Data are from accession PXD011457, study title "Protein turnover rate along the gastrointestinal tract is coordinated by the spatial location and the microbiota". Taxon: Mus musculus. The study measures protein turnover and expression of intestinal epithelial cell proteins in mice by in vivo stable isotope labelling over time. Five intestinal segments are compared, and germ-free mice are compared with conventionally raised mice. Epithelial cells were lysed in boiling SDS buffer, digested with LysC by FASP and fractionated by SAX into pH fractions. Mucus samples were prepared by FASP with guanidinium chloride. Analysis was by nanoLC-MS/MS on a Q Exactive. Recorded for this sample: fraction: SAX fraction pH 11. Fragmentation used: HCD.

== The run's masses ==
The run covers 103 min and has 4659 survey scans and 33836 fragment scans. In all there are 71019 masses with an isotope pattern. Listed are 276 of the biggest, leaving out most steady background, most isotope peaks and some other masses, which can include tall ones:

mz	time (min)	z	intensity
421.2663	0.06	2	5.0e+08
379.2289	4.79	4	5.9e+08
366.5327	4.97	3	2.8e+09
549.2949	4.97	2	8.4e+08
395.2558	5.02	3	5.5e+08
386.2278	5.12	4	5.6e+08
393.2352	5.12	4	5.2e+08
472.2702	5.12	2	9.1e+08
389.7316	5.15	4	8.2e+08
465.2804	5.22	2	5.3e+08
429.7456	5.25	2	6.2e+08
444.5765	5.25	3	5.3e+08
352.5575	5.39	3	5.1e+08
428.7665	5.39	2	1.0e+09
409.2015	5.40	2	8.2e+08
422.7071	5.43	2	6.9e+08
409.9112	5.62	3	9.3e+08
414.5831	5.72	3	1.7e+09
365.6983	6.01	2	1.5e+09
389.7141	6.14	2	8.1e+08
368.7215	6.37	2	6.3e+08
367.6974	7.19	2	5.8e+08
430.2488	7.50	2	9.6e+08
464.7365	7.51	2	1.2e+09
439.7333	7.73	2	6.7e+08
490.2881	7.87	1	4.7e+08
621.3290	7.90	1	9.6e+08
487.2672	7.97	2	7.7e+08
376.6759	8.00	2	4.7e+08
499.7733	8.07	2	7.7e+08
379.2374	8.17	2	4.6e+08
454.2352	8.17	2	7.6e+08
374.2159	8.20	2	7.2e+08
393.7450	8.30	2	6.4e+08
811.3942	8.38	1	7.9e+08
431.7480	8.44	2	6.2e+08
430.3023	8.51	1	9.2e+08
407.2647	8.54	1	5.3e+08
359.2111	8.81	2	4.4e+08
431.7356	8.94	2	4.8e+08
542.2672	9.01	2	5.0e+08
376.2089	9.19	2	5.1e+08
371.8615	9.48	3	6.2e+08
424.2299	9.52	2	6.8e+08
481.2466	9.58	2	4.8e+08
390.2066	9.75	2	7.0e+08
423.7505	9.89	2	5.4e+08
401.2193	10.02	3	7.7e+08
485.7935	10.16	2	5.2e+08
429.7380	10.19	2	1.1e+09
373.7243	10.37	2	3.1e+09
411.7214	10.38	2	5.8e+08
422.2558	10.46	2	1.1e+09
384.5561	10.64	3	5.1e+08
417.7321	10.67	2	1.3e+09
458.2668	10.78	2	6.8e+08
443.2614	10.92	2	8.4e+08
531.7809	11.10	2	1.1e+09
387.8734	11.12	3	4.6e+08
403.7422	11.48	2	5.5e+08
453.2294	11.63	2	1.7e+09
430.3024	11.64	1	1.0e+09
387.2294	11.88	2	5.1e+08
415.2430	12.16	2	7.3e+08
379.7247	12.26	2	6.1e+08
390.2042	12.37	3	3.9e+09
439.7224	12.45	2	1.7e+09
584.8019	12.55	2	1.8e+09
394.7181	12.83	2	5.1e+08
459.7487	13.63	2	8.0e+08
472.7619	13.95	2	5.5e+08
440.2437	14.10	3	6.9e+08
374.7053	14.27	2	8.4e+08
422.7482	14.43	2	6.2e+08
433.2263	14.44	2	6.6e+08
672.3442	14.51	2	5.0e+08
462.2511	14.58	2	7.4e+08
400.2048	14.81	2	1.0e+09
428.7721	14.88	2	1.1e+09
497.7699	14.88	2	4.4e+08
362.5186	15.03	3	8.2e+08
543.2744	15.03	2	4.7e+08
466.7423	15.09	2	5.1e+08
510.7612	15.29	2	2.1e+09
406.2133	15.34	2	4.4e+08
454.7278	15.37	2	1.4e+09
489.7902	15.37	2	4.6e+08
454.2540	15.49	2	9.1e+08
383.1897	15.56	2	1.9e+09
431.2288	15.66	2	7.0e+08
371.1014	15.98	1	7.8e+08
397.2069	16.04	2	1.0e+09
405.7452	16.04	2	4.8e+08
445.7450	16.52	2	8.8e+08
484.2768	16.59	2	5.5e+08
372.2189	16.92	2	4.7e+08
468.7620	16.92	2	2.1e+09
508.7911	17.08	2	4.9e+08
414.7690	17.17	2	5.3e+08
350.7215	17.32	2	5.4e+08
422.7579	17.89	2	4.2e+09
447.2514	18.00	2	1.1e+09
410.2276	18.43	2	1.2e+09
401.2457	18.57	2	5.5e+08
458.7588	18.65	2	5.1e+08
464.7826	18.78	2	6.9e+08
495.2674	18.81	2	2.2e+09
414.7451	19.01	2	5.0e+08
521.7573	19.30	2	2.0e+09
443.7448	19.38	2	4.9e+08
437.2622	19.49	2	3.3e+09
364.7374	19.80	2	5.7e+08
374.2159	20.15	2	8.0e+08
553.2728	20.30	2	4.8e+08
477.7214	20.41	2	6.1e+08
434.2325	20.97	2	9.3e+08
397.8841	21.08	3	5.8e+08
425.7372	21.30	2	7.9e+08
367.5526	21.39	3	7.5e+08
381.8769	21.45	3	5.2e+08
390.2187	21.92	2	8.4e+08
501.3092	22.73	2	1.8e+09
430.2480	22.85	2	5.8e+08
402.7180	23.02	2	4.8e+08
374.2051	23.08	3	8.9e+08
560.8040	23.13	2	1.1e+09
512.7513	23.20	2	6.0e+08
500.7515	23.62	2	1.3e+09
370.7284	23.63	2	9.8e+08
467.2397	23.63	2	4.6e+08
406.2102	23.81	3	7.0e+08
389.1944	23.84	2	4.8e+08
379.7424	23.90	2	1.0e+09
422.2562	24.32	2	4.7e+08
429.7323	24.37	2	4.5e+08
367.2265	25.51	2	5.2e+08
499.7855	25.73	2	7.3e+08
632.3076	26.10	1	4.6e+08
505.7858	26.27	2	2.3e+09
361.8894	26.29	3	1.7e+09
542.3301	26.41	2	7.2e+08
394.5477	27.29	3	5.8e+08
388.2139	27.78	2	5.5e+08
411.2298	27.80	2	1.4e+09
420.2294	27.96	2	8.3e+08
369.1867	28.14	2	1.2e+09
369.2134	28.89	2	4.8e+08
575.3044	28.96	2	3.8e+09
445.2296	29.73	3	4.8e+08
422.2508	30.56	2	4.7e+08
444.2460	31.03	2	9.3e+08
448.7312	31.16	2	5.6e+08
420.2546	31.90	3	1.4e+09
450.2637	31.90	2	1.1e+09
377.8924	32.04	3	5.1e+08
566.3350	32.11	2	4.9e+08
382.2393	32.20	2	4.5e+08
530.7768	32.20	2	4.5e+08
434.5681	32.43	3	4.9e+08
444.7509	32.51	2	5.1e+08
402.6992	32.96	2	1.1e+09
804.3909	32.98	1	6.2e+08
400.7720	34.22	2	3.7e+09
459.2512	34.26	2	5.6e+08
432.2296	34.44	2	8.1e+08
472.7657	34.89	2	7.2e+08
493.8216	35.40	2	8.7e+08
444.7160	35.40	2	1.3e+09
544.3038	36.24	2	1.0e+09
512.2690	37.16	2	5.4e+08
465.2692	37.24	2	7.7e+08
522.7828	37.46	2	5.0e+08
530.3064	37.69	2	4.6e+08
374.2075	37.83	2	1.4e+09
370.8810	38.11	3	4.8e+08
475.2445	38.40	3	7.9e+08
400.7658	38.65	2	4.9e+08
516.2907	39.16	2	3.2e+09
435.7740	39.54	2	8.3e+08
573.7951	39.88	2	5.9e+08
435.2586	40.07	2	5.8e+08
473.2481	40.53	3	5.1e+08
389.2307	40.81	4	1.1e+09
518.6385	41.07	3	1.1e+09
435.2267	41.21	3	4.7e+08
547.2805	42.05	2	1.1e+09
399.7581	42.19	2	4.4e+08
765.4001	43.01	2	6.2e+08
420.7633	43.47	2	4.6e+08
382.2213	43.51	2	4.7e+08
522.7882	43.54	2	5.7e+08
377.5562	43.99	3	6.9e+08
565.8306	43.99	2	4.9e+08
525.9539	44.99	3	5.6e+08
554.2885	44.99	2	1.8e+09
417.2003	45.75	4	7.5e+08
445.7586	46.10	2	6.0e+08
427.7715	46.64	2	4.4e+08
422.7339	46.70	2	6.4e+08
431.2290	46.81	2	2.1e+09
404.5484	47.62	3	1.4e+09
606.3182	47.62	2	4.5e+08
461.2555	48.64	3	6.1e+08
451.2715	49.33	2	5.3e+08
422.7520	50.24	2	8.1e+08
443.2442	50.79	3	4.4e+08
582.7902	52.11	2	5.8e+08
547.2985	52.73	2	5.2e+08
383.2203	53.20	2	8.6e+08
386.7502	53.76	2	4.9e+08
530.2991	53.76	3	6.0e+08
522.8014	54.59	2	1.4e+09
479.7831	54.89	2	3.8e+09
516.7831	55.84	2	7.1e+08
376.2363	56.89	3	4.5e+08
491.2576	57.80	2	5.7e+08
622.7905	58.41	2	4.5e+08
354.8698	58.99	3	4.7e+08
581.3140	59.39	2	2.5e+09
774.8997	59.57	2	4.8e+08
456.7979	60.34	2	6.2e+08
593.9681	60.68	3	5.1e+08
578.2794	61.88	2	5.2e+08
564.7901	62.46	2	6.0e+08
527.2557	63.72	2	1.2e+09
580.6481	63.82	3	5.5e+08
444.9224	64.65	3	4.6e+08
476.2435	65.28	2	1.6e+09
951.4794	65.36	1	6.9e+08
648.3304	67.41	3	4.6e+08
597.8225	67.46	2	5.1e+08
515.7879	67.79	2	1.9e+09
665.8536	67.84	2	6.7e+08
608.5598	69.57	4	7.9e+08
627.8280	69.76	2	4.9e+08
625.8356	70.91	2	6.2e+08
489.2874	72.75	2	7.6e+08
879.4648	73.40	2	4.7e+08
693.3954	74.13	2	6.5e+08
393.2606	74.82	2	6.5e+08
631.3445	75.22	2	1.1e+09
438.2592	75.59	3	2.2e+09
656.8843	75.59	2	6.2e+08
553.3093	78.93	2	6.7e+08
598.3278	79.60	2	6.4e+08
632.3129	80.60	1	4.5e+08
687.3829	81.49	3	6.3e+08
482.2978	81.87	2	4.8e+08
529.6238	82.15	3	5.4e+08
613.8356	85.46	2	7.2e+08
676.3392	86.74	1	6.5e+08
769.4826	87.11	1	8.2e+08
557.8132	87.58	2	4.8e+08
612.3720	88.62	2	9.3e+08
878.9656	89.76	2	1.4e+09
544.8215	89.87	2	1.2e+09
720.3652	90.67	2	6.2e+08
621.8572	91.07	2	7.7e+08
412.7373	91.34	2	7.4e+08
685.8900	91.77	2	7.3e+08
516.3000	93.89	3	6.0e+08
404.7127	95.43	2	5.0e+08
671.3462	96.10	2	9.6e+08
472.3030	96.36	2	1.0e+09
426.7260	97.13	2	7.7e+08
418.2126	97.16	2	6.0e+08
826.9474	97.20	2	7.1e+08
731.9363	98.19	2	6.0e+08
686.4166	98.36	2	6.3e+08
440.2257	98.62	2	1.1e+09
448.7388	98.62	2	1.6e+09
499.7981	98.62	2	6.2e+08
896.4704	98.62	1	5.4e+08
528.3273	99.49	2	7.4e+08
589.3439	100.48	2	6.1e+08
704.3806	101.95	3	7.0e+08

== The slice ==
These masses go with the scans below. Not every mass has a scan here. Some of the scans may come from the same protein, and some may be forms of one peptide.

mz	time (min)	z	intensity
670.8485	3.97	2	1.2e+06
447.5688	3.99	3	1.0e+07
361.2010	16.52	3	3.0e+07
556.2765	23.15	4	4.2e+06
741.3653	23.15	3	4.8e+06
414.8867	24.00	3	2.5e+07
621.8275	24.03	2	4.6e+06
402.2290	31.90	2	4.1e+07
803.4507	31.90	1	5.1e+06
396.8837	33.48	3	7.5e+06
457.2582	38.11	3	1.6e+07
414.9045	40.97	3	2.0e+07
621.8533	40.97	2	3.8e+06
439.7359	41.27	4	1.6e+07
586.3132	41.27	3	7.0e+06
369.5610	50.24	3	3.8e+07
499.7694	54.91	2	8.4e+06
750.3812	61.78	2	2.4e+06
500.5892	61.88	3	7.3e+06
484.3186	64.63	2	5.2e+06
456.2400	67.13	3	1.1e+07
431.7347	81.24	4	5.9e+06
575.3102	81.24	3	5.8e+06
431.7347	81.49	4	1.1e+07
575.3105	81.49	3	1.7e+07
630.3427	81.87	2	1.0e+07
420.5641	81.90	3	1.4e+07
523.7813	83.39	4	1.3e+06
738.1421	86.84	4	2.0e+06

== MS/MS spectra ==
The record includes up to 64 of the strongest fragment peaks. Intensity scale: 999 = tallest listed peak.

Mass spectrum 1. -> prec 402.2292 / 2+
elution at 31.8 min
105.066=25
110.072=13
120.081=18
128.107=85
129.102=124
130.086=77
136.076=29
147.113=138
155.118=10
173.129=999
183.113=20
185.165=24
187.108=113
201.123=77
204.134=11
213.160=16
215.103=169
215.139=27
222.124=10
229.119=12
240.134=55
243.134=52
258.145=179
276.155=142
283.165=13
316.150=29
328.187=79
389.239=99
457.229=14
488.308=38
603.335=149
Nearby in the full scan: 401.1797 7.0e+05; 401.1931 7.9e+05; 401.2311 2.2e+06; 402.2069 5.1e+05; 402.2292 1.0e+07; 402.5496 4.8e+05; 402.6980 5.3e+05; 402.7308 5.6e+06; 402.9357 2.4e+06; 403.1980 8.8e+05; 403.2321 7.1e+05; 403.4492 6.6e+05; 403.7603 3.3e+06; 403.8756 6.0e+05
Ions assigned:
y1-H2O: 129.10
y1-NH3: 130.09
y1: 147.11
a2: 173.13
b2-H2O: 183.11
internal VI-CO: 185.17
internal DV-CO: 187.11
b2: 201.12
internal VI: 213.16
internal DV: 215.10
internal IE-CO: 215.14
internal ID: 229.12
internal IE: 243.13
y2-H2O: 258.15
y2: 276.16
b3: 316.15
internal IDV: 328.19
y3: 389.24
internal DVIE: 457.23
y4: 488.31
y5: 603.34
Best candidate: SIDVIEK, 95%
Source protein: Nuclear autoantigenic sperm protein (Nasp, Q99MD9)

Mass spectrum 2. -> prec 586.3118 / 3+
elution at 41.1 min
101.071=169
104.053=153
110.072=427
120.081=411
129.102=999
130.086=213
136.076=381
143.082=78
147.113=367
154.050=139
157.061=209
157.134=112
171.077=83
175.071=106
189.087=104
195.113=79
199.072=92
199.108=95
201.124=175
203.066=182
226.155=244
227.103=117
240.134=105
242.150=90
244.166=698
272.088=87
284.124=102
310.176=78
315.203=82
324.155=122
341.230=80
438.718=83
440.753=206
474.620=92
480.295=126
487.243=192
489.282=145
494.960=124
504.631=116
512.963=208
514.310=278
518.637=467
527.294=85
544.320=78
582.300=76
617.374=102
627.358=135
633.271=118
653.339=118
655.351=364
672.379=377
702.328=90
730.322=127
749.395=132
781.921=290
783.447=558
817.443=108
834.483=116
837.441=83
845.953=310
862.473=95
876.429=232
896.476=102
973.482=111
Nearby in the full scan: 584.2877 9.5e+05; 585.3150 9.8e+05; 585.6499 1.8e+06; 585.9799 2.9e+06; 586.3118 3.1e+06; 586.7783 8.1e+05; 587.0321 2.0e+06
Ions assigned:
imm Q: 101.07
imm M: 104.05
imm F: 120.08
y1-H2O: 129.10
y1-NH3: 130.09
y1: 147.11
a2: 157.13
y2-H2O: 226.16
y2: 244.17
internal PEG: 284.12
y3: 315.20
internal PPE: 324.16
b3: 341.23
y8 2+: 438.72
b8 2+: 440.75
y9 2+: 487.24
b9 2+: 489.28
b5: 527.29
a6: 627.36
internal PEGFMA: 633.27
b6: 655.35
b7: 783.45
y8: 876.43
y9: 973.48
Best candidate: LAREGQKPPEGFMAPK isolated at M+1, 99%
Source protein: Bifunctional 3'-phosphoadenosine 5'-phosphosulfate synthase 1 (Papss1, Q60967)

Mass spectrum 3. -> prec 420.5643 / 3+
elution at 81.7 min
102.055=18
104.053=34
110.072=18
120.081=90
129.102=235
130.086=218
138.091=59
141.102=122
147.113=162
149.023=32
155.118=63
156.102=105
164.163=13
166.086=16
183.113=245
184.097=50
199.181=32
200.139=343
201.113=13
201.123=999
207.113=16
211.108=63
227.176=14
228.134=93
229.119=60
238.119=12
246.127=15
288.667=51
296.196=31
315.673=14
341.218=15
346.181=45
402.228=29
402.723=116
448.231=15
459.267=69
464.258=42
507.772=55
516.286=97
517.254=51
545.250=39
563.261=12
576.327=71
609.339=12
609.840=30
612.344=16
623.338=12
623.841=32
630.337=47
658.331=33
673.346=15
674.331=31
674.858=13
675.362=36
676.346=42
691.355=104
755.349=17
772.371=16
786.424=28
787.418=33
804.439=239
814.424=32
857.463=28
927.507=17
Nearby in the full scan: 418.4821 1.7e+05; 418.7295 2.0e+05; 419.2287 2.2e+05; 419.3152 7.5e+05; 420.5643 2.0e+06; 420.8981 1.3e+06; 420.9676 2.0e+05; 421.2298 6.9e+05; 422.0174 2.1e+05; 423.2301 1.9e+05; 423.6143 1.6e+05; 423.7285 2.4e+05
Ions assigned:
y1-H2O: 129.10
y1-NH3: 130.09
y1: 147.11
internal LL-CO: 199.18
internal LN-CO: 200.14
a2: 201.12
b2-H2O: 211.11
internal LL: 227.18
internal LN: 228.13
b2: 229.12
y4 2+: 288.67
internal LNL: 341.22
y5 2+: 346.18
y6 2+: 402.72
y7 2+: 459.27
y8-NH3 2+: 507.77
y8 2+: 516.29
internal LDRC(cam): 545.25
y4: 576.33
prec 2+: 630.34
y5-H2O: 673.35
y5-NH3: 674.33
y5: 691.36
y6-H2O: 786.42
y6-NH3: 787.42
y6: 804.44
Best candidate: DLNLLDRC(cam)IK, 99%
Source protein: Lanosterol 14-alpha demethylase (Cyp51a1, Q8K0C4)

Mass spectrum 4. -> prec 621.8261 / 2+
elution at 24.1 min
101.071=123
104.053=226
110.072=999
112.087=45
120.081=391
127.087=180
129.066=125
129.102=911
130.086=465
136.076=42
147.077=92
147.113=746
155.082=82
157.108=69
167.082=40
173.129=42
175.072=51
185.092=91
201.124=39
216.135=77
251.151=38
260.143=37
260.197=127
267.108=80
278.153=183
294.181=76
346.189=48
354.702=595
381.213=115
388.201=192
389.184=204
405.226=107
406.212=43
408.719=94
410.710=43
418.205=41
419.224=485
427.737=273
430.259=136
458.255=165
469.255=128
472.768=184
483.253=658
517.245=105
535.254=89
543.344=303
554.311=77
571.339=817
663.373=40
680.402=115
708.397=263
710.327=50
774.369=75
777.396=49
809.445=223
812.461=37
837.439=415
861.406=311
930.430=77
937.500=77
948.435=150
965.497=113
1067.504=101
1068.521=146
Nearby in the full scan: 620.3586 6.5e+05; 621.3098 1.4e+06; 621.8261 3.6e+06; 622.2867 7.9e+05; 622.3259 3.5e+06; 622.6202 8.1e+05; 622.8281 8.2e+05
Ions assigned:
imm Q: 101.07
imm M: 104.05
imm H: 110.07
imm R-NH3: 112.09
y1-H2O: 129.10
y1-NH3: 130.09
y1: 147.11
internal LH: 251.15
y2-H2O: 260.14
internal HE: 267.11
y2: 278.15
b6-NH3 2+: 346.19
b6 2+: 354.70
y3-H2O: 388.20
y3-NH3: 389.18
y3: 406.21
b7-NH3 2+: 410.71
b7 2+: 419.22
a4: 430.26
b4: 458.26
y8-H2O 2+: 469.26
b8 2+: 483.25
y4-H2O: 517.25
y4: 535.25
a5: 543.34
b5-NH3: 554.31
b5: 571.34
a6: 680.40
b6: 708.40
a7: 809.45
b7: 837.44
y8-H2O: 937.50
b8: 965.50
Best candidate: RMAVLHEQMK, 99%
Source protein: Nuclear autoantigenic sperm protein (Nasp, Q99MD9)

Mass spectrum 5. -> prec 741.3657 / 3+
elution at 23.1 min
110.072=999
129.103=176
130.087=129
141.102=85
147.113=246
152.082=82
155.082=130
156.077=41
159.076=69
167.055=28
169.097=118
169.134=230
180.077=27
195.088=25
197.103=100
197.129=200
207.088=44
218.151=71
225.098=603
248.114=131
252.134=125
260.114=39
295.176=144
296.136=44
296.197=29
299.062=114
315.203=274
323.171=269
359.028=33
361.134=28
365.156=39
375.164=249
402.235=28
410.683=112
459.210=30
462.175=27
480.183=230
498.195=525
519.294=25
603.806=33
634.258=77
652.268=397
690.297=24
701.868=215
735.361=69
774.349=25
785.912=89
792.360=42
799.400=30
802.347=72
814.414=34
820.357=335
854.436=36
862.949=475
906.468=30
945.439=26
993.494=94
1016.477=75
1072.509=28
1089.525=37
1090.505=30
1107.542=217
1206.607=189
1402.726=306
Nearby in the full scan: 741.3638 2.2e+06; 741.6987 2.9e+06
Ions assigned:
imm H: 110.07
y1-H2O: 129.10
y1-NH3: 130.09
internal PA-CO: 141.10
y1: 147.11
internal PG: 155.08
internal SA: 159.08
internal PA: 169.10
internal PV-CO: 169.13
a2: 197.10
internal PV: 197.13
b2-H2O: 207.09
y2: 218.15
b2: 225.10
internal PGP: 252.13
b3: 296.14
internal PVV: 296.20
y3: 315.20
internal PGPA: 323.17
internal SASD: 361.13
b4-H2O: 365.16
b8 2+: 375.16
y4: 402.24
b9 2+: 410.68
b10 2+: 459.21
b5-H2O: 480.18
b5: 498.20
internal PGPAPV: 519.29
y12 2+: 603.81
b7-H2O: 634.26
b7: 652.27
y14 2+: 701.87
prec-H2O 3+: 735.36
y16 2+: 785.91
a9: 792.36
b9-H2O: 802.35
b9: 820.36
y18-NH3 2+: 854.44
y18 2+: 862.95
y9: 906.47
b20-H2O 2+: 945.44
y10: 993.49
b11: 1016.48
y11-H2O: 1089.53
y11-NH3: 1090.51
y11: 1107.54
y12: 1206.61
y14: 1402.73
Best candidate: HSASDPGPAPVVNSSSRSSSPAK, 99%
Source protein: Transport and Golgi organization protein 1 homolog (Mia3, Q8BI84)

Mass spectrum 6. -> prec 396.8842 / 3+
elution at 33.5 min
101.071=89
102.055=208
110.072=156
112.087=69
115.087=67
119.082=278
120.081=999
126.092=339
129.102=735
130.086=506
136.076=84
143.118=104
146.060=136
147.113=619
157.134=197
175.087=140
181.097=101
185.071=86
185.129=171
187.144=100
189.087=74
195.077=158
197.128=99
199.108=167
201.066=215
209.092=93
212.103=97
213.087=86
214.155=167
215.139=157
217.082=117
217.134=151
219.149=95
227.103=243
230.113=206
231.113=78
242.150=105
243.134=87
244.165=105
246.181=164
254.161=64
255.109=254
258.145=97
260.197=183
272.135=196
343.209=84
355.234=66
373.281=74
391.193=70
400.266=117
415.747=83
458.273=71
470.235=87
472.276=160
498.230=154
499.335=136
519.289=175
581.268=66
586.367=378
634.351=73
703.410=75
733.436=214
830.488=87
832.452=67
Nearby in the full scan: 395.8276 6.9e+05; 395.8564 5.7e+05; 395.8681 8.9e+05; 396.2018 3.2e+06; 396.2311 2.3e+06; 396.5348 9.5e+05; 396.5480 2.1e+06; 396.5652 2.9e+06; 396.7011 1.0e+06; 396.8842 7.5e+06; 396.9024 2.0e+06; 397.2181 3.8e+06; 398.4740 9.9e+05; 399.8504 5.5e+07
Ions assigned:
imm Q: 101.07
imm E: 102.06
imm R-NH3: 112.09
imm F: 120.08
y1-H2O: 129.10
y1-NH3: 130.09
y1: 147.11
b2-H2O: 212.10
b2-NH3: 213.09
b2: 230.11
y2: 244.17
internal SVR: 343.21
y3: 400.27
y7 2+: 415.75
y4: 499.34
y5: 586.37
y6: 733.44
y7: 830.49
Best candidate: TQEPFSVRPK, 99%
Source protein: mRNA-capping enzyme (Rngtt, O55236)

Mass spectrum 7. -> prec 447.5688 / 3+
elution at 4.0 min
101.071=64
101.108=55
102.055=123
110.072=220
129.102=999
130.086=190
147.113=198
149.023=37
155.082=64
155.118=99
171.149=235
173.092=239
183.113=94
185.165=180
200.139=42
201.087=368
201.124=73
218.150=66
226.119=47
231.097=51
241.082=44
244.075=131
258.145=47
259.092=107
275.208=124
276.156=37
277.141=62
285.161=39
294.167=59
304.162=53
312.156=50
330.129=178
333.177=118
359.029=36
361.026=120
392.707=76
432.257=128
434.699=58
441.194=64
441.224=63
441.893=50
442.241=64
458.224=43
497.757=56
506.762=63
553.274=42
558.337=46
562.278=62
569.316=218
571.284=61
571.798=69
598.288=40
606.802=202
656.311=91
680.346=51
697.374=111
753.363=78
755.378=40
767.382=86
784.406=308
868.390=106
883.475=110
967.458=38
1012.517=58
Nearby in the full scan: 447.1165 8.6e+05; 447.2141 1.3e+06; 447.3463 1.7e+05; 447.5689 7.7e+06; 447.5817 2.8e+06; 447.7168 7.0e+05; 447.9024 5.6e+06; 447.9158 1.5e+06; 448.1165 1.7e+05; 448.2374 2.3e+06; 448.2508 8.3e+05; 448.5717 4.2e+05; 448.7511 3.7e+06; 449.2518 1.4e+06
Ions assigned:
imm Q: 101.07
a1: 101.11
imm E: 102.06
imm H: 110.07
y1-H2O: 129.10
y1-NH3: 130.09
y1: 147.11
b2-NH3: 183.11
b2: 200.14
y2-H2O: 258.15
y2: 276.16
y4 2+: 285.16
b3-NH3: 312.16
internal AEE: 330.13
y6 2+: 392.71
y3: 432.26
b4-NH3: 441.19
prec-NH3 3+: 441.89
y7 2+: 442.24
b4: 458.22
y8-H2O 2+: 497.76
y8 2+: 506.76
y9-H2O 2+: 562.28
y4: 569.32
y9 2+: 571.28
y10-NH3 2+: 598.29
y10 2+: 606.80
y5-NH3: 680.35
y5: 697.37
y6-NH3: 767.38
y6: 784.41
y7: 883.48
y8: 1012.52
Best candidate: KAEEVSQHREK, 99%
Source protein: Transport and Golgi organization protein 1 homolog (Mia3, Q8BI84)

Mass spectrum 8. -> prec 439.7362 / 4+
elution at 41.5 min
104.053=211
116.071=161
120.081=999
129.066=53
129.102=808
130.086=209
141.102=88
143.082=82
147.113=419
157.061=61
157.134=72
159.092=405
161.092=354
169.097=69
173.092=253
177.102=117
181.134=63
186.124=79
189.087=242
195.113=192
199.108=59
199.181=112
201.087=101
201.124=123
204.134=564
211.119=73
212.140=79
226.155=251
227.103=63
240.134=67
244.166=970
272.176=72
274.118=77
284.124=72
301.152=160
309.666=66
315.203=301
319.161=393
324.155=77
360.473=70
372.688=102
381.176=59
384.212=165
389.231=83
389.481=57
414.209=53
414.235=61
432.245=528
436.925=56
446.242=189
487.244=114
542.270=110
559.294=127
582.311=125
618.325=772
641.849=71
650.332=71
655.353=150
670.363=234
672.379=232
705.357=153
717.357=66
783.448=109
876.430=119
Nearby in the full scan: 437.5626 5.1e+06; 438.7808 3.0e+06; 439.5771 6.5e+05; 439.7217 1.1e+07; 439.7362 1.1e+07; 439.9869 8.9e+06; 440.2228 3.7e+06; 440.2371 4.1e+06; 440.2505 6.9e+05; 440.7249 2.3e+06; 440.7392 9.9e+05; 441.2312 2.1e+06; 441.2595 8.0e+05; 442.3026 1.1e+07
Ions assigned:
imm M: 104.05
imm F: 120.08
y1-H2O: 129.10
y1-NH3: 130.09
y1: 147.11
a2: 157.13
y2-H2O: 226.16
y2: 244.17
internal PEG: 284.12
y3: 315.20
internal PPE: 324.16
internal PPEG: 381.18
internal AREG: 414.21
b8-NH3 2+: 432.25
y4: 446.24
y9 2+: 487.24
b11 2+: 582.31
y6: 650.33
b6: 655.35
b7: 783.45
y8: 876.43
Best candidate: LAREGQKPPEGFMAPK, 99%
Source protein: Bifunctional 3'-phosphoadenosine 5'-phosphosulfate synthase 1 (Papss1, Q60967)

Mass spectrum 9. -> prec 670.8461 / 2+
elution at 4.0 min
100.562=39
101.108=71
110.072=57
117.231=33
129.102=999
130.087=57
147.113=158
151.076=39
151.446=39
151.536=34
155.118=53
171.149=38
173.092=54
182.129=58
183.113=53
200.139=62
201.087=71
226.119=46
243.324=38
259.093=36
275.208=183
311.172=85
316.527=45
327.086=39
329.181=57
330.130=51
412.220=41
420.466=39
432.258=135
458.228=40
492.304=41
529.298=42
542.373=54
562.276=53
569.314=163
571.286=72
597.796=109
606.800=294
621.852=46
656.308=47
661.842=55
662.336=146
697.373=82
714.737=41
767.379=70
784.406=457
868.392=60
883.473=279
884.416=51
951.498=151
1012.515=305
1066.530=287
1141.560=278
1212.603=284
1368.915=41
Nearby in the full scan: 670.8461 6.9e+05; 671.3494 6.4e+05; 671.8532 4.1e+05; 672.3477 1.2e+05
Same neutral mass as scan 7, at another charge and at about the same time. The peaks in common include that scan's y3, y4, y5, y6, y7, y8, y9 2+ and y10 2+.
Ions assigned:
a1: 101.11
imm H: 110.07
y1-H2O: 129.10
y1-NH3: 130.09
y1: 147.11
internal AE-CO: 173.09
b2-H2O: 182.13
b2-NH3: 183.11
b2: 200.14
internal AE: 201.09
internal EE: 259.09
b3-H2O: 311.17
b3: 329.18
internal AEE: 330.13
y3: 432.26
b4: 458.23
y9-H2O 2+: 562.28
y4: 569.31
y9 2+: 571.29
b10 2+: 597.80
y10 2+: 606.80
prec-H2O 2+: 661.84
prec-NH3 2+: 662.34
y5: 697.37
y6-NH3: 767.38
y6: 784.41
y7: 883.47
y8: 1012.52
y9: 1141.56
y10: 1212.60
Best candidate: KAEEVSQHREK, 90%
Source protein: Transport and Golgi organization protein 1 homolog (Mia3, Q8BI84)

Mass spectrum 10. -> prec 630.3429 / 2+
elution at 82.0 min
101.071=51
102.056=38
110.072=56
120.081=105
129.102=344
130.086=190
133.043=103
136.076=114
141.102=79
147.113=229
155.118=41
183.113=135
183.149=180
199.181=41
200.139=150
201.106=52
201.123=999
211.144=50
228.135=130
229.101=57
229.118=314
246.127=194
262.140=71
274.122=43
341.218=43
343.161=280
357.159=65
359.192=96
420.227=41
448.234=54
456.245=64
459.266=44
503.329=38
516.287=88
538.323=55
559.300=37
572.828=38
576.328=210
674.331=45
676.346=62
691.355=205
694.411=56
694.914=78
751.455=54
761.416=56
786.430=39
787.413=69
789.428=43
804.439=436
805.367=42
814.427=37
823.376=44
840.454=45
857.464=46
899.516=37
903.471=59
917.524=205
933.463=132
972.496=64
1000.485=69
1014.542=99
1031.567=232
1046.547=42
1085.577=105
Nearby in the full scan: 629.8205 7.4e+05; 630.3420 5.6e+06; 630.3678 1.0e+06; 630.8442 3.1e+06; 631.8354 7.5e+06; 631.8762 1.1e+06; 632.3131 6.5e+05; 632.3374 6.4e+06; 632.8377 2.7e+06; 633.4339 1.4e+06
Same neutral mass as scan 3, in a different charge state and at about the same time. The peaks in common include that scan's b2, y1, y4, y5, y6, y7 2+ and y8 2+.
Ions assigned:
y1-H2O: 129.10
y1-NH3: 130.09
imm C(cam): 133.04
y1: 147.11
internal LN-CO: 200.14
a2: 201.12
internal LN: 228.14
b2: 229.12
internal C(cam)I-CO: 246.13
internal C(cam)I: 274.12
internal LNL: 341.22
b3: 343.16
y3: 420.23
b4: 456.25
y7 2+: 459.27
y8 2+: 516.29
y4-NH3: 559.30
y9 2+: 572.83
y4: 576.33
y5-NH3: 674.33
y5: 691.36
y6-H2O: 786.43
y6-NH3: 787.41
y6: 804.44
b7: 840.45
y7-H2O: 899.52
y7: 917.52
a8: 972.50
b8: 1000.49
y8-NH3: 1014.54
y8: 1031.57
Best candidate: DLNLLDRC(cam)IK, 99%
Source protein: Lanosterol 14-alpha demethylase (Cyp51a1, Q8K0C4)

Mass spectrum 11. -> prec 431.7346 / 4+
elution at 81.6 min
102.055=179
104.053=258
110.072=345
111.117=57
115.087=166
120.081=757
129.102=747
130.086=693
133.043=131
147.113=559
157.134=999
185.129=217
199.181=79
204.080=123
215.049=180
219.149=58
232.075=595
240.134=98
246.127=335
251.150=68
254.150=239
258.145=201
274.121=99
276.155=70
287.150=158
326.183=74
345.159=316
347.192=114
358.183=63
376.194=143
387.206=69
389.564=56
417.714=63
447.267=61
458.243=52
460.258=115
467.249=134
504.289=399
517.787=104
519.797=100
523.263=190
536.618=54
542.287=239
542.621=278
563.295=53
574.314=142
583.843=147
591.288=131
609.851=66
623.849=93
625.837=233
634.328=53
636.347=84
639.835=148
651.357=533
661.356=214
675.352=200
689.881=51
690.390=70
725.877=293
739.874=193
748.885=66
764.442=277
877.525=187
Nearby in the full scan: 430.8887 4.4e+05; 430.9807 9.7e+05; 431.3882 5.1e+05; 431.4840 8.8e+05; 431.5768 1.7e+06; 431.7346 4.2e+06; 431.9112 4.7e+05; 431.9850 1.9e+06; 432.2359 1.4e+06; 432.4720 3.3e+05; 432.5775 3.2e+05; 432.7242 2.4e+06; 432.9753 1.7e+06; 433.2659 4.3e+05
Ions assigned:
imm E: 102.06
imm M: 104.05
imm F: 120.08
y1-H2O: 129.10
y1-NH3: 130.09
y1: 147.11
a2: 219.15
y2-H2O: 258.15
y2: 276.16
y3: 347.19
b8-H2O 2+: 458.24
b8 2+: 467.25
y9 2+: 517.79
y14 3+: 542.29
y14 3+ M+1: 542.62
b11 2+: 623.85
Best candidate: VFRASESRILSMAEK, 99%
Source protein: Transport and Golgi organization protein 1 homolog (Mia3, Q8BI84)

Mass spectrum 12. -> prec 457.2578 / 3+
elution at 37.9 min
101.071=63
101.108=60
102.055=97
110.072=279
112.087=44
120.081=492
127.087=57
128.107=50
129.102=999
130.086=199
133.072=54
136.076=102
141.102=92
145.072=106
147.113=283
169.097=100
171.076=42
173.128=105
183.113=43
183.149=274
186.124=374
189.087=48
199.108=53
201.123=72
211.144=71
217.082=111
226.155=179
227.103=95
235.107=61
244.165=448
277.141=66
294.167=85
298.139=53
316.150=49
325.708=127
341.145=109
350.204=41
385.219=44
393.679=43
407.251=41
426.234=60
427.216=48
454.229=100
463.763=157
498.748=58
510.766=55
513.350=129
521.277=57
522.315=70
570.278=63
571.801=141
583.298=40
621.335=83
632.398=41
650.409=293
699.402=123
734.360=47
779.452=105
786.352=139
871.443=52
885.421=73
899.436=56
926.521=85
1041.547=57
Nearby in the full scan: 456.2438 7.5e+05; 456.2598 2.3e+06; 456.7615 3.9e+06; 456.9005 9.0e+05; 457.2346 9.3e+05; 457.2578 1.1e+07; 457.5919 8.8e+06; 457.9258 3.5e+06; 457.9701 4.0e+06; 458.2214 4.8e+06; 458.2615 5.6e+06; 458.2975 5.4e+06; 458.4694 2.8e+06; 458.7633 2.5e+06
Ions assigned:
a1: 101.11
imm E: 102.06
imm H: 110.07
imm R-NH3: 112.09
imm F: 120.08
y1-H2O: 129.10
y1-NH3: 130.09
y1: 147.11
internal VT-CO: 173.13
internal VT-H2O: 183.11
internal TD-CO: 189.09
internal VT: 201.12
b2-NH3: 211.14
internal TD: 217.08
y2-H2O: 226.16
y2: 244.17
internal HR: 294.17
internal VTD-H2O: 298.14
internal VTD: 316.15
y5 2+: 325.71
internal HRI: 407.25
b4-H2O: 426.23
b4-NH3: 427.22
y7 2+: 463.76
b8-NH3 2+: 498.75
y4: 513.35
y8 2+: 521.28
internal FEHR: 570.28
y9 2+: 571.80
y10 2+: 621.34
y5: 650.41
y6: 779.45
y7: 926.52
y8: 1041.55
Best candidate: KVTDFEHRIPK, 99%
Source protein: ATP-dependent 6-phosphofructokinase, platelet type (Pfkp, Q9WUA3)

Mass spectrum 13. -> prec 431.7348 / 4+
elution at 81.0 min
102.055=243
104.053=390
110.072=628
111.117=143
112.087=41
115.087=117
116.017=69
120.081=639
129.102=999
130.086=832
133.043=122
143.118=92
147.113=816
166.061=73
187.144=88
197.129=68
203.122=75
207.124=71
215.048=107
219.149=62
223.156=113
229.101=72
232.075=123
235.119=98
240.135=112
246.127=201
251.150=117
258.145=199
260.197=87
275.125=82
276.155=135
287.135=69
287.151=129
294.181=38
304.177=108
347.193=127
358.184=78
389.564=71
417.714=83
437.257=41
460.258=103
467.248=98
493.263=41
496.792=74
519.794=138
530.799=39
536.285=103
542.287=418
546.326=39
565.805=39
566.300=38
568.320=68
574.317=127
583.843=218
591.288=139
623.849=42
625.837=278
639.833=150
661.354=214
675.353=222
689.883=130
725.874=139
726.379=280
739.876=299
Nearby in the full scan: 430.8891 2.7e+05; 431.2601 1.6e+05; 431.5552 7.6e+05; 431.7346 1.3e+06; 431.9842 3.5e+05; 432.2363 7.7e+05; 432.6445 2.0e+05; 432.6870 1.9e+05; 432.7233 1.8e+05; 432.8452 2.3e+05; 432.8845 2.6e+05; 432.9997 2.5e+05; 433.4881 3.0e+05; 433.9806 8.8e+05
The same precursor as scan 11. The peaks in common include that scan's b8 2+, b11 2+, y1, y2, y3 and y14 3+.
Ions assigned:
imm E: 102.06
imm M: 104.05
imm R-NH3: 112.09
imm F: 120.08
y1-H2O: 129.10
y1-NH3: 130.09
y1: 147.11
a2: 219.15
y2-H2O: 258.15
y2: 276.16
y3: 347.19
b8 2+: 467.25
y13 3+: 493.26
y14 3+: 542.29
b11 2+: 623.85
Best candidate: VFRASESRILSMAEK, 98%
Source protein: Transport and Golgi organization protein 1 homolog (Mia3, Q8BI84)

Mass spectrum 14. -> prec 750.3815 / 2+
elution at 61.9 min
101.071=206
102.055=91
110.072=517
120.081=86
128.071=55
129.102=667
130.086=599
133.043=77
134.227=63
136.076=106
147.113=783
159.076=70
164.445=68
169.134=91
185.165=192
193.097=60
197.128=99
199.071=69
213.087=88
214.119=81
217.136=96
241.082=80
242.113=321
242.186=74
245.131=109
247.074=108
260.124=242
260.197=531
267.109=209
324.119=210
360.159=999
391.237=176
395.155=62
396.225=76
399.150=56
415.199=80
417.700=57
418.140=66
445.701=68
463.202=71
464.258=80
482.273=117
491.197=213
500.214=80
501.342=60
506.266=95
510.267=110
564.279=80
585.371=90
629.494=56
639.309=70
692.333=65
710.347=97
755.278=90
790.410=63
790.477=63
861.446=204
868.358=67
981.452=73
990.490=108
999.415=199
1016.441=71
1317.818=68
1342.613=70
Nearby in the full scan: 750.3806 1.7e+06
Ions assigned:
imm Q: 101.07
imm E: 102.06
imm H: 110.07
y1-H2O: 129.10
y1-NH3: 130.09
imm C(cam): 133.04
y1: 147.11
b2: 159.08
b3-H2O: 242.11
y2-H2O: 242.19
b3: 260.12
y2: 260.20
internal HE: 267.11
internal C(cam)EQ: 418.14
a5: 482.27
b9 2+: 500.21
y4: 501.34
b5: 510.27
y9 2+: 564.28
b6: 639.31
b7-H2O: 692.33
b7: 710.35
y6: 790.41
y7: 861.45
y8: 990.49
b9: 999.42
Best candidate: TGTLHEAC(cam)EQLLK, 99%
Source protein: Conserved oligomeric Golgi complex subunit 3 (Cog3, Q8CI04)

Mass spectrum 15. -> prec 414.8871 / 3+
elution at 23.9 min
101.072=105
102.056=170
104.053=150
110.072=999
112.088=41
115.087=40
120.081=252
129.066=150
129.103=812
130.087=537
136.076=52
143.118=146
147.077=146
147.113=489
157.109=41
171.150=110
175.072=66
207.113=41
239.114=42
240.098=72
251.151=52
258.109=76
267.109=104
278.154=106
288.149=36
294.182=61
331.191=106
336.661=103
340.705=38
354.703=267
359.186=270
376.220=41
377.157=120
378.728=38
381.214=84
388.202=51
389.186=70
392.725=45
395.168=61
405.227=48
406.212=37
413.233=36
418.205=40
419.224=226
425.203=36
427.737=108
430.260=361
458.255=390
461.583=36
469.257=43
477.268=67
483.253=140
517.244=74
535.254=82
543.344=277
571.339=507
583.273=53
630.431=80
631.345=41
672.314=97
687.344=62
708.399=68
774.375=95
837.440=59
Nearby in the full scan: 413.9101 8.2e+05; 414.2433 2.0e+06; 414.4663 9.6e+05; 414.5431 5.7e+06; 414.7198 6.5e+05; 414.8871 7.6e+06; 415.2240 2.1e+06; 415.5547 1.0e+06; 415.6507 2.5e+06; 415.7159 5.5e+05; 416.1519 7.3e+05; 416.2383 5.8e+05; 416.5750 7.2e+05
Same neutral mass as scan 4, at another charge and at about the same time. Recurring here: scan 4's b6 2+, b7, b7 2+, b8 2+, y1, y2, y3 and y4.
Ions assigned:
imm Q: 101.07
imm E: 102.06
imm M: 104.05
imm H: 110.07
imm R-NH3: 112.09
y1-H2O: 129.10
y1-NH3: 130.09
y1: 147.11
internal HE-CO: 239.11
internal EQ-H2O: 240.10
internal LH: 251.15
internal EQ: 258.11
internal HE: 267.11
y2: 278.15
b2: 288.15
a3: 331.19
y5 2+: 336.66
b6 2+: 354.70
b3: 359.19
internal HEQ-H2O: 377.16
y3-H2O: 388.20
y3-NH3: 389.19
internal HEQ: 395.17
y3: 406.21
b7 2+: 419.22
a4: 430.26
b4: 458.26
b8 2+: 483.25
y4-H2O: 517.24
y4: 535.25
a5: 543.34
b5: 571.34
y5: 672.31
b6: 708.40
b7: 837.44
Best candidate: RMAVLHEQMK, 99%
Source protein: Nuclear autoantigenic sperm protein (Nasp, Q99MD9)

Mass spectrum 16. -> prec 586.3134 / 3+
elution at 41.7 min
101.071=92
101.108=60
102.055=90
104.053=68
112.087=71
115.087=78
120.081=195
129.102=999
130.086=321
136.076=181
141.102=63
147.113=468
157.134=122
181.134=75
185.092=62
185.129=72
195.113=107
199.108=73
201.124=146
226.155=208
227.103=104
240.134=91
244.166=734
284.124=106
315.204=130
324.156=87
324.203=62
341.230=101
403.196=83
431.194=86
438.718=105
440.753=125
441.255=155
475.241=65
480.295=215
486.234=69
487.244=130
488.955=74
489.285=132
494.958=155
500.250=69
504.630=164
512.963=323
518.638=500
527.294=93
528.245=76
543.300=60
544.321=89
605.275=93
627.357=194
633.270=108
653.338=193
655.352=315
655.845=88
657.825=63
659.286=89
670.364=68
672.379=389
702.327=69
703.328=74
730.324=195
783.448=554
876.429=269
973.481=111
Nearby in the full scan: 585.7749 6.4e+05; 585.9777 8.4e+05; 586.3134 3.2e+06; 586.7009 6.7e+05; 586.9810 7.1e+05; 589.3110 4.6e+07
Ions assigned:
imm Q: 101.07
imm K: 101.11
imm E: 102.06
imm M: 104.05
imm R-NH3: 112.09
imm F: 120.08
y1-H2O: 129.10
y1-NH3: 130.09
y1: 147.11
a2: 157.13
b2: 185.13
y2-H2O: 226.16
y2: 244.17
internal PEG: 284.12
y3: 315.20
internal PPE: 324.16
b3-NH3: 324.20
b3: 341.23
internal PEGF: 431.19
y8 2+: 438.72
b8 2+: 440.75
b8 2+ M+1: 441.26
y9 2+: 487.24
b9 2+: 489.29
b5: 527.29
internal PPEGF: 528.25
a6: 627.36
internal PEGFMA: 633.27
b6: 655.35
b12 2+: 655.85
internal PPEGFM: 659.29
b7: 783.45
y8: 876.43
y9: 973.48
Best candidate: LAREGQKPPEGFMAPK isolated at M+1, 99%
Source protein: Bifunctional 3'-phosphoadenosine 5'-phosphosulfate synthase 1 (Papss1, Q60967)

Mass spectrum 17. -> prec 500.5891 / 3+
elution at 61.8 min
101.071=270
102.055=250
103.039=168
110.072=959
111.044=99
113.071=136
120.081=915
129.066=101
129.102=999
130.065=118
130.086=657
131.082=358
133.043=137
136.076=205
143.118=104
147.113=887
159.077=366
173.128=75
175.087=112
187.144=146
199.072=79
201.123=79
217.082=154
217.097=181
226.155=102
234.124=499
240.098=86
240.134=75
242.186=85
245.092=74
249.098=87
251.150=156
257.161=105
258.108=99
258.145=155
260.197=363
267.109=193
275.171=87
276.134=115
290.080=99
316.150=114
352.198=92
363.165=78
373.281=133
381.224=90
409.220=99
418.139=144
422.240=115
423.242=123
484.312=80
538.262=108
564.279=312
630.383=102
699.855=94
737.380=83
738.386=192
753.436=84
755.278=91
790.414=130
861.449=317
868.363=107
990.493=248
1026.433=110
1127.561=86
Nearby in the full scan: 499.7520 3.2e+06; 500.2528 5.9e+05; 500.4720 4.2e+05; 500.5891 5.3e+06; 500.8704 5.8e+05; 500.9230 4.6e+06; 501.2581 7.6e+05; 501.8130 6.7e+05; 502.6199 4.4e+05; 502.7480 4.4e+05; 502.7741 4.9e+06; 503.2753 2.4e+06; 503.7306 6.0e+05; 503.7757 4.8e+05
Same neutral mass as scan 14, at another charge and at about the same time. Shared peaks include scan 14's b2, y1, y2, y6, y7, y8 and y9 2+.
Ions assigned:
imm Q: 101.07
imm E: 102.06
imm H: 110.07
y1-H2O: 129.10
y1-NH3: 130.09
a2: 131.08
imm C(cam): 133.04
y1: 147.11
b2: 159.08
y3 2+: 187.14
internal EQ-H2O: 240.10
y2-H2O: 242.19
internal HE-H2O: 249.10
internal LH: 251.15
internal EQ: 258.11
y2: 260.20
internal HE: 267.11
internal C(cam)E: 290.08
internal TLH: 352.20
y3: 373.28
internal GTLH: 409.22
internal C(cam)EQ: 418.14
y4-NH3: 484.31
y9 2+: 564.28
y5: 630.38
y12 2+: 699.86
y6: 790.41
y7: 861.45
y8: 990.49
y9: 1127.56
Best candidate: TGTLHEAC(cam)EQLLK, 99%
Source protein: Conserved oligomeric Golgi complex subunit 3 (Cog3, Q8CI04)

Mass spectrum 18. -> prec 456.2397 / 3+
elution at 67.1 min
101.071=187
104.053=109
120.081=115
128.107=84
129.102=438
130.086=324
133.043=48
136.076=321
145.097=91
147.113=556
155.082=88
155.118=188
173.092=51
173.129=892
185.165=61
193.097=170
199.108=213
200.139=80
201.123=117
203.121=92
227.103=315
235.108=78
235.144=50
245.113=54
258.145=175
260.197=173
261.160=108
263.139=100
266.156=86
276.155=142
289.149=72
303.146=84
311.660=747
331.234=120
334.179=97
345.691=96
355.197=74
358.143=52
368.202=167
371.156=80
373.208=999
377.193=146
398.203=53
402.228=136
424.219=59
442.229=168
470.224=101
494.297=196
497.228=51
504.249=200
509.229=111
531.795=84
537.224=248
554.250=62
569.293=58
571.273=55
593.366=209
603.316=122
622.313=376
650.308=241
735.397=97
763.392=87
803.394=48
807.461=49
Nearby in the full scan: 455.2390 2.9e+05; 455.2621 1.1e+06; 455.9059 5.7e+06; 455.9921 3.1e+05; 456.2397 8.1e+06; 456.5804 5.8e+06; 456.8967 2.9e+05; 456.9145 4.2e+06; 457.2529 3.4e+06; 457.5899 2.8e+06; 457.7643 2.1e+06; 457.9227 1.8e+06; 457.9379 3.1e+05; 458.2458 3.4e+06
Ions assigned:
imm M: 104.05
y1-H2O: 129.10
y1-NH3: 130.09
imm C(cam): 133.04
imm Y: 136.08
y1: 147.11
a2: 193.10
y2-H2O: 258.15
y2: 276.16
y3-H2O: 355.20
internal MPE: 358.14
y3: 373.21
b3: 377.19
y4: 504.25
a4: 509.23
b4: 537.22
y5: 603.32
a5: 622.31
b5: 650.31
a6: 735.40
b6: 763.39
Best candidate: GYRC(cam)IIVMPEK isolated at M+1, 99%
Source protein: Cystathionine beta-synthase (Cbs, Q91WT9)

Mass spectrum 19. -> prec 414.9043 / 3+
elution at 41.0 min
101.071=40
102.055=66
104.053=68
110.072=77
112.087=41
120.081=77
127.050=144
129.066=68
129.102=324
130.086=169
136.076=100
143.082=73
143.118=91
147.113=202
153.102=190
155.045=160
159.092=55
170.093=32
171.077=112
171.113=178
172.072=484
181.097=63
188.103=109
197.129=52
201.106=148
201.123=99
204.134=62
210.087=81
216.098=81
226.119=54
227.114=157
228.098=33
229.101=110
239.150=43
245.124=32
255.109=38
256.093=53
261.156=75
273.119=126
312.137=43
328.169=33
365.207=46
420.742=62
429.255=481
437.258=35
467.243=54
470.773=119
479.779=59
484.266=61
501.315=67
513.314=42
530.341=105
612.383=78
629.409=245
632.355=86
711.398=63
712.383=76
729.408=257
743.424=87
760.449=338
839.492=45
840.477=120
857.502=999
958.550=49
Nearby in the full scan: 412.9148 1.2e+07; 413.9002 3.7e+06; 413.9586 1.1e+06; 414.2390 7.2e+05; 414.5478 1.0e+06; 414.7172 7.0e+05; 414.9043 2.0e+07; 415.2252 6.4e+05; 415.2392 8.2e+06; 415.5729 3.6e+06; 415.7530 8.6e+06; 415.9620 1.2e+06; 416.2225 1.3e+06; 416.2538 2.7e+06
Ions assigned:
imm M: 104.05
imm R-NH3: 112.09
y1-H2O: 129.10
y1-NH3: 130.09
a2: 143.12
y1: 147.11
b2-H2O: 153.10
b2: 171.11
internal GN: 172.07
internal NT-CO: 188.10
internal PM-CO: 201.11
internal NT: 216.10
internal PM: 229.10
internal GNT-H2O: 255.11
y2: 261.16
internal GNT: 273.12
internal PMV: 328.17
y7-NH3 2+: 420.74
y7 2+: 429.26
y8-H2O 2+: 470.77
y8 2+: 479.78
internal PMVR: 484.27
y4-NH3: 513.31
y4: 530.34
y5-NH3: 612.38
y5: 629.41
internal PMVRIN: 711.40
y6-NH3: 743.42
y6: 760.45
y7-NH3: 840.48
y7: 857.50
y8: 958.55
Best candidate: IGNTPMVRINK, 99%
Source protein: Cystathionine beta-synthase (Cbs, Q91WT9)

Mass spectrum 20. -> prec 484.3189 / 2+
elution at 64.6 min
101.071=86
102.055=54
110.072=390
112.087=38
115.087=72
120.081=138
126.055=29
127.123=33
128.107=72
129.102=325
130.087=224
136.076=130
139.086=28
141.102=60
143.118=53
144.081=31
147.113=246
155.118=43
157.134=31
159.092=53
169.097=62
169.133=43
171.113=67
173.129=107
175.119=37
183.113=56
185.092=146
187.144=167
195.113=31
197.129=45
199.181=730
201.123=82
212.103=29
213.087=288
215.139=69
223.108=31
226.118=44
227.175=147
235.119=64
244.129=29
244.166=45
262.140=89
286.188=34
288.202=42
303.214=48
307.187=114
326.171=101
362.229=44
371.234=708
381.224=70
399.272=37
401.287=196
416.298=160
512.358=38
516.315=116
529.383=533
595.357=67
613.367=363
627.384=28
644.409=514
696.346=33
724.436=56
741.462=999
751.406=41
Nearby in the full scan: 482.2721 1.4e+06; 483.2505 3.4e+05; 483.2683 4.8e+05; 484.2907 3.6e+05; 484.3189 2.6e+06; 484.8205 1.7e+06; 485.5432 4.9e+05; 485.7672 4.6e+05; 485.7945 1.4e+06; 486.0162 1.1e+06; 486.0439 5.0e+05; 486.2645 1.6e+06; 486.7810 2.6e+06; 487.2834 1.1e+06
Ions assigned:
imm R-NH3: 112.09
y1-H2O: 129.10
y1-NH3: 130.09
y1: 147.11
internal PD-CO: 185.09
a2: 199.18
internal PD: 213.09
b2: 227.18
y2-NH3: 286.19
y2: 303.21
internal LPD: 326.17
y6-H2O 2+: 362.23
y6 2+: 371.23
y3-NH3: 399.27
y3: 416.30
y4-NH3: 512.36
y4: 529.38
internal PDILR: 595.36
y5-NH3: 627.38
y5: 644.41
y6-NH3: 724.44
y6: 741.46
Best candidate: ILPDILRK, 99%
Source protein: Cystathionine beta-synthase (Cbs, Q91WT9)

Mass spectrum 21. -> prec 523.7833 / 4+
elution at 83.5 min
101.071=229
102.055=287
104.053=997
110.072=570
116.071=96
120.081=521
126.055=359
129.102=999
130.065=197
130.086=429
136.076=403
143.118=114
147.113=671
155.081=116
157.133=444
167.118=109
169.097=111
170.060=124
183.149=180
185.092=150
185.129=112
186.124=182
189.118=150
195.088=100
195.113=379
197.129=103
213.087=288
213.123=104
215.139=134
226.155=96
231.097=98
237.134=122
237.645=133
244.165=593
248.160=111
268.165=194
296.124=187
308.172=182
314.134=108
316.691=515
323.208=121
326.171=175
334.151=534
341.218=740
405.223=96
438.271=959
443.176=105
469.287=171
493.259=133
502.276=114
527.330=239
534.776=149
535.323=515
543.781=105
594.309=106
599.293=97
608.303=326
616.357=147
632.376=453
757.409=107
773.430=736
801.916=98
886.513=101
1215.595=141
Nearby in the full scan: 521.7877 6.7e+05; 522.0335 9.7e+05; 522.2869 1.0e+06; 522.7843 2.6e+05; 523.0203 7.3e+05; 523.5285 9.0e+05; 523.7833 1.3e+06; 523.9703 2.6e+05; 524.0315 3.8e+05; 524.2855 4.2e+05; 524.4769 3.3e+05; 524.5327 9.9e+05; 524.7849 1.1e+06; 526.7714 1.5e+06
Ions assigned:
imm E: 102.06
imm M: 104.05
y1-H2O: 129.10
y1-NH3: 130.09
imm Y: 136.08
y1: 147.11
internal PP-CO: 167.12
internal DP-CO: 185.09
internal PP: 195.11
internal DP: 213.09
y2-H2O: 226.16
internal TE: 231.10
y2: 244.17
y5 2+: 268.17
internal PDT-H2O: 296.12
internal PDT: 314.13
y6 2+: 316.69
y3-H2O: 323.21
internal PLD: 326.17
y3: 341.22
y4: 438.27
internal PDTE: 443.18
b8 2+: 493.26
b9-H2O 2+: 534.78
y5: 535.32
b9 2+: 543.78
b10-H2O 2+: 599.29
b10 2+: 608.30
y6: 632.38
b6: 773.43
b10: 1215.60
Best candidate: RKYPLDPDTELMPPPPPK isolated at M+1, 90%
Source protein: mRNA-capping enzyme (Rngtt, O55236)

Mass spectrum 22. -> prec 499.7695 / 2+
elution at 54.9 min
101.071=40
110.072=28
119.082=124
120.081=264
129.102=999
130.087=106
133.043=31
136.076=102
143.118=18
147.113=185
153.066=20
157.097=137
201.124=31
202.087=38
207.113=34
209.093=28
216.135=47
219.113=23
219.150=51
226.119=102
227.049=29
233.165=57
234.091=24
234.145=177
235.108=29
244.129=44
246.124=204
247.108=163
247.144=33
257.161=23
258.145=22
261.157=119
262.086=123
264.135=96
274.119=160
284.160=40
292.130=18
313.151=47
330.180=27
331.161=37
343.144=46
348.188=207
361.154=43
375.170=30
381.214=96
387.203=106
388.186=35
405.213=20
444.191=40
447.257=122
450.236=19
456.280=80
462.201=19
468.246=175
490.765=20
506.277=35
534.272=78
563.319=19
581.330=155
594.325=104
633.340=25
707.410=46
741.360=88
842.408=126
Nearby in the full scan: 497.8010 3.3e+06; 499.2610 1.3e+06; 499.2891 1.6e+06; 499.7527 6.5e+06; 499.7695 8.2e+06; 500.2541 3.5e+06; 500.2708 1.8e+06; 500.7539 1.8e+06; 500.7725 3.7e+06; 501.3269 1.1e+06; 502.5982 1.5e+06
Ions assigned:
a1: 101.07
imm F: 120.08
y1-H2O: 129.10
y1-NH3: 130.09
imm Y: 136.08
y1: 147.11
y2-NH3: 244.13
y2: 261.16
a2: 264.14
b2-H2O: 274.12
b2: 292.13
y3-H2O: 330.18
y3-NH3: 331.16
y3: 348.19
b3-H2O: 387.20
b3-NH3: 388.19
b3: 405.21
y4: 447.26
prec-H2O 2+: 490.77
b4-H2O: 534.27
y5: 594.33
b5-H2O: 633.34
y6: 707.41
Best candidate: QYLFVSNK, 99%
Source protein: Conserved oligomeric Golgi complex subunit 3 (Cog3, Q8CI04)
Probable second peptide in the scan: GVTC(cam)LSFSK, 2+, precursor 499.75. Ions: b2 157.10, y2 234.15, b3 258.15, y3 381.21, y4 468.25, y5 581.33, y6 741.36, y7 842.41

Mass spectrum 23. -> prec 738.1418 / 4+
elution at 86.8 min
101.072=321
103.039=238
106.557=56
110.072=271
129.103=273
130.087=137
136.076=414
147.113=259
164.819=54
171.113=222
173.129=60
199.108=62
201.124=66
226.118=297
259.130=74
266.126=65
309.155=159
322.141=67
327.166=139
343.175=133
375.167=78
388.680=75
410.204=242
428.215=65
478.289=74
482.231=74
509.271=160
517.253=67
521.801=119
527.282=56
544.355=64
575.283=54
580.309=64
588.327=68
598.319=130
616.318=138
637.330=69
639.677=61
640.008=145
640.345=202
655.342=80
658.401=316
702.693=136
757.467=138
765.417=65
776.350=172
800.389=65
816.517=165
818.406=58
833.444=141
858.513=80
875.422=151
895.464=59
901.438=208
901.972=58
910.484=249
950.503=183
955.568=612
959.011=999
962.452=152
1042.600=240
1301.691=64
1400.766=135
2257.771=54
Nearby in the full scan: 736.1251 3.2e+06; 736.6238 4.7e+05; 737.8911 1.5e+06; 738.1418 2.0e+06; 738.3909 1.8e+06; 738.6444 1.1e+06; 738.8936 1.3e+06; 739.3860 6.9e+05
Ions assigned:
imm Q: 101.07
imm H: 110.07
y1-H2O: 129.10
y1-NH3: 130.09
imm Y: 136.08
y1: 147.11
a2: 171.11
internal TV-CO: 173.13
b2: 199.11
internal TV: 201.12
internal PQ: 226.12
internal HQ: 266.13
b3-H2O: 309.16
internal GYT: 322.14
b3: 327.17
b4-H2O: 410.20
b4: 428.22
y8 2+: 478.29
b5-H2O: 509.27
internal PPGHQ: 517.25
y9 2+: 521.80
b5: 527.28
y4: 544.36
b6-H2O: 580.31
b6: 598.32
internal PPGHQV: 616.32
b7-H2O: 637.33
y17 3+: 639.68
y17 3+ M+1: 640.01
y17 3+ M+2: 640.35
b7: 655.34
y5: 658.40
y6: 757.47
b8-H2O: 800.39
b8: 818.41
y14 2+: 833.44
y7: 858.51
b9-H2O: 901.44
y16-NH3 2+: 901.97
y16 2+: 910.48
y17-NH3 2+: 950.50
y8: 955.57
y17 2+: 959.01
y9: 1042.60
y11: 1301.69
y12: 1400.77
Best candidate: TPQTVAGYTIPPGHQVC(cam)VSPTVNQRLK isolated at M+1, 98%
Source protein: Lanosterol 14-alpha demethylase (Cyp51a1, Q8K0C4)

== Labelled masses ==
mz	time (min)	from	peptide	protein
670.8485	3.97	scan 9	KAEEVSQHREK	Mia3
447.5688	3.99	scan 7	KAEEVSQHREK	Mia3
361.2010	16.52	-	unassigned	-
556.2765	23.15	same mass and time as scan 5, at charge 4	HSASDPGPAPVVNSSSRSSSPAK	Mia3
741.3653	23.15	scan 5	HSASDPGPAPVVNSSSRSSSPAK	Mia3
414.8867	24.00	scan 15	RMAVLHEQMK	Nasp
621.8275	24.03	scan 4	RMAVLHEQMK	Nasp
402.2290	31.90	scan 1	SIDVIEK	Nasp
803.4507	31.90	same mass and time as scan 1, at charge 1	SIDVIEK	Nasp
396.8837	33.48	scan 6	TQEPFSVRPK	Rngtt
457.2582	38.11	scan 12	KVTDFEHRIPK	Pfkp
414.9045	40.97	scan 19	IGNTPMVRINK	Cbs
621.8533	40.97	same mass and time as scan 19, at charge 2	IGNTPMVRINK	Cbs
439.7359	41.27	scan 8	LAREGQKPPEGFMAPK	Papss1
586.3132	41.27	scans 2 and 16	LAREGQKPPEGFMAPK isolated at M+1	Papss1
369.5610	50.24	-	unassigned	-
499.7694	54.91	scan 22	QYLFVSNK	Cog3
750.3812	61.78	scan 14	TGTLHEAC(cam)EQLLK	Cog3
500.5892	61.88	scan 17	TGTLHEAC(cam)EQLLK	Cog3
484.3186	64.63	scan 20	ILPDILRK	Cbs
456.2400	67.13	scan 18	GYRC(cam)IIVMPEK isolated at M+1	Cbs
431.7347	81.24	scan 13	VFRASESRILSMAEK	Mia3
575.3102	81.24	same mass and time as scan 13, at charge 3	VFRASESRILSMAEK	Mia3
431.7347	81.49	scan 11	VFRASESRILSMAEK	Mia3
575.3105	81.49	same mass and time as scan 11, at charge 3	VFRASESRILSMAEK	Mia3
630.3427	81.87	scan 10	DLNLLDRC(cam)IK	Cyp51a1
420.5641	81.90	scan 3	DLNLLDRC(cam)IK	Cyp51a1
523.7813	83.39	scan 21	RKYPLDPDTELMPPPPPK isolated at M+1	Rngtt
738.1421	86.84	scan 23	TPQTVAGYTIPPGHQVC(cam)VSPTVNQRLK isolated at M+1	Cyp51a1

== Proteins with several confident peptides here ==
- Scans 1, 4 and 15: 2 peptides of Nuclear autoantigenic sperm protein (Nasp, Q99MD9). These scans cover residues 596-612 of its 773 residues.
- Scans 3, 10 and 23: 2 peptides of Lanosterol 14-alpha demethylase (Cyp51a1, Q8K0C4). These scans cover residues 359-368 and 386-412 of its 503 residues.
- Scans 5, 7, 9, 11 and 13: 3 peptides of Transport and Golgi organization protein 1 homolog (Mia3, Q8BI84). These scans cover residues 156-166, 959-973 and 1751-1773 of its 1930 residues.
- Scans 6 and 21: 2 peptides of mRNA-capping enzyme (Rngtt, O55236). These scans cover residues 404-413 and 574-591 of its 597 residues.
- Scans 14, 17 and 22: 2 peptides of Conserved oligomeric Golgi complex subunit 3 (Cog3, Q8CI04). These scans cover residues 153-173 of its 820 residues.
- Scans 18, 19 and 20: 3 peptides of Cystathionine beta-synthase (Cbs, Q91WT9). These scans cover residues 73-91 and 159-169 of its 561 residues.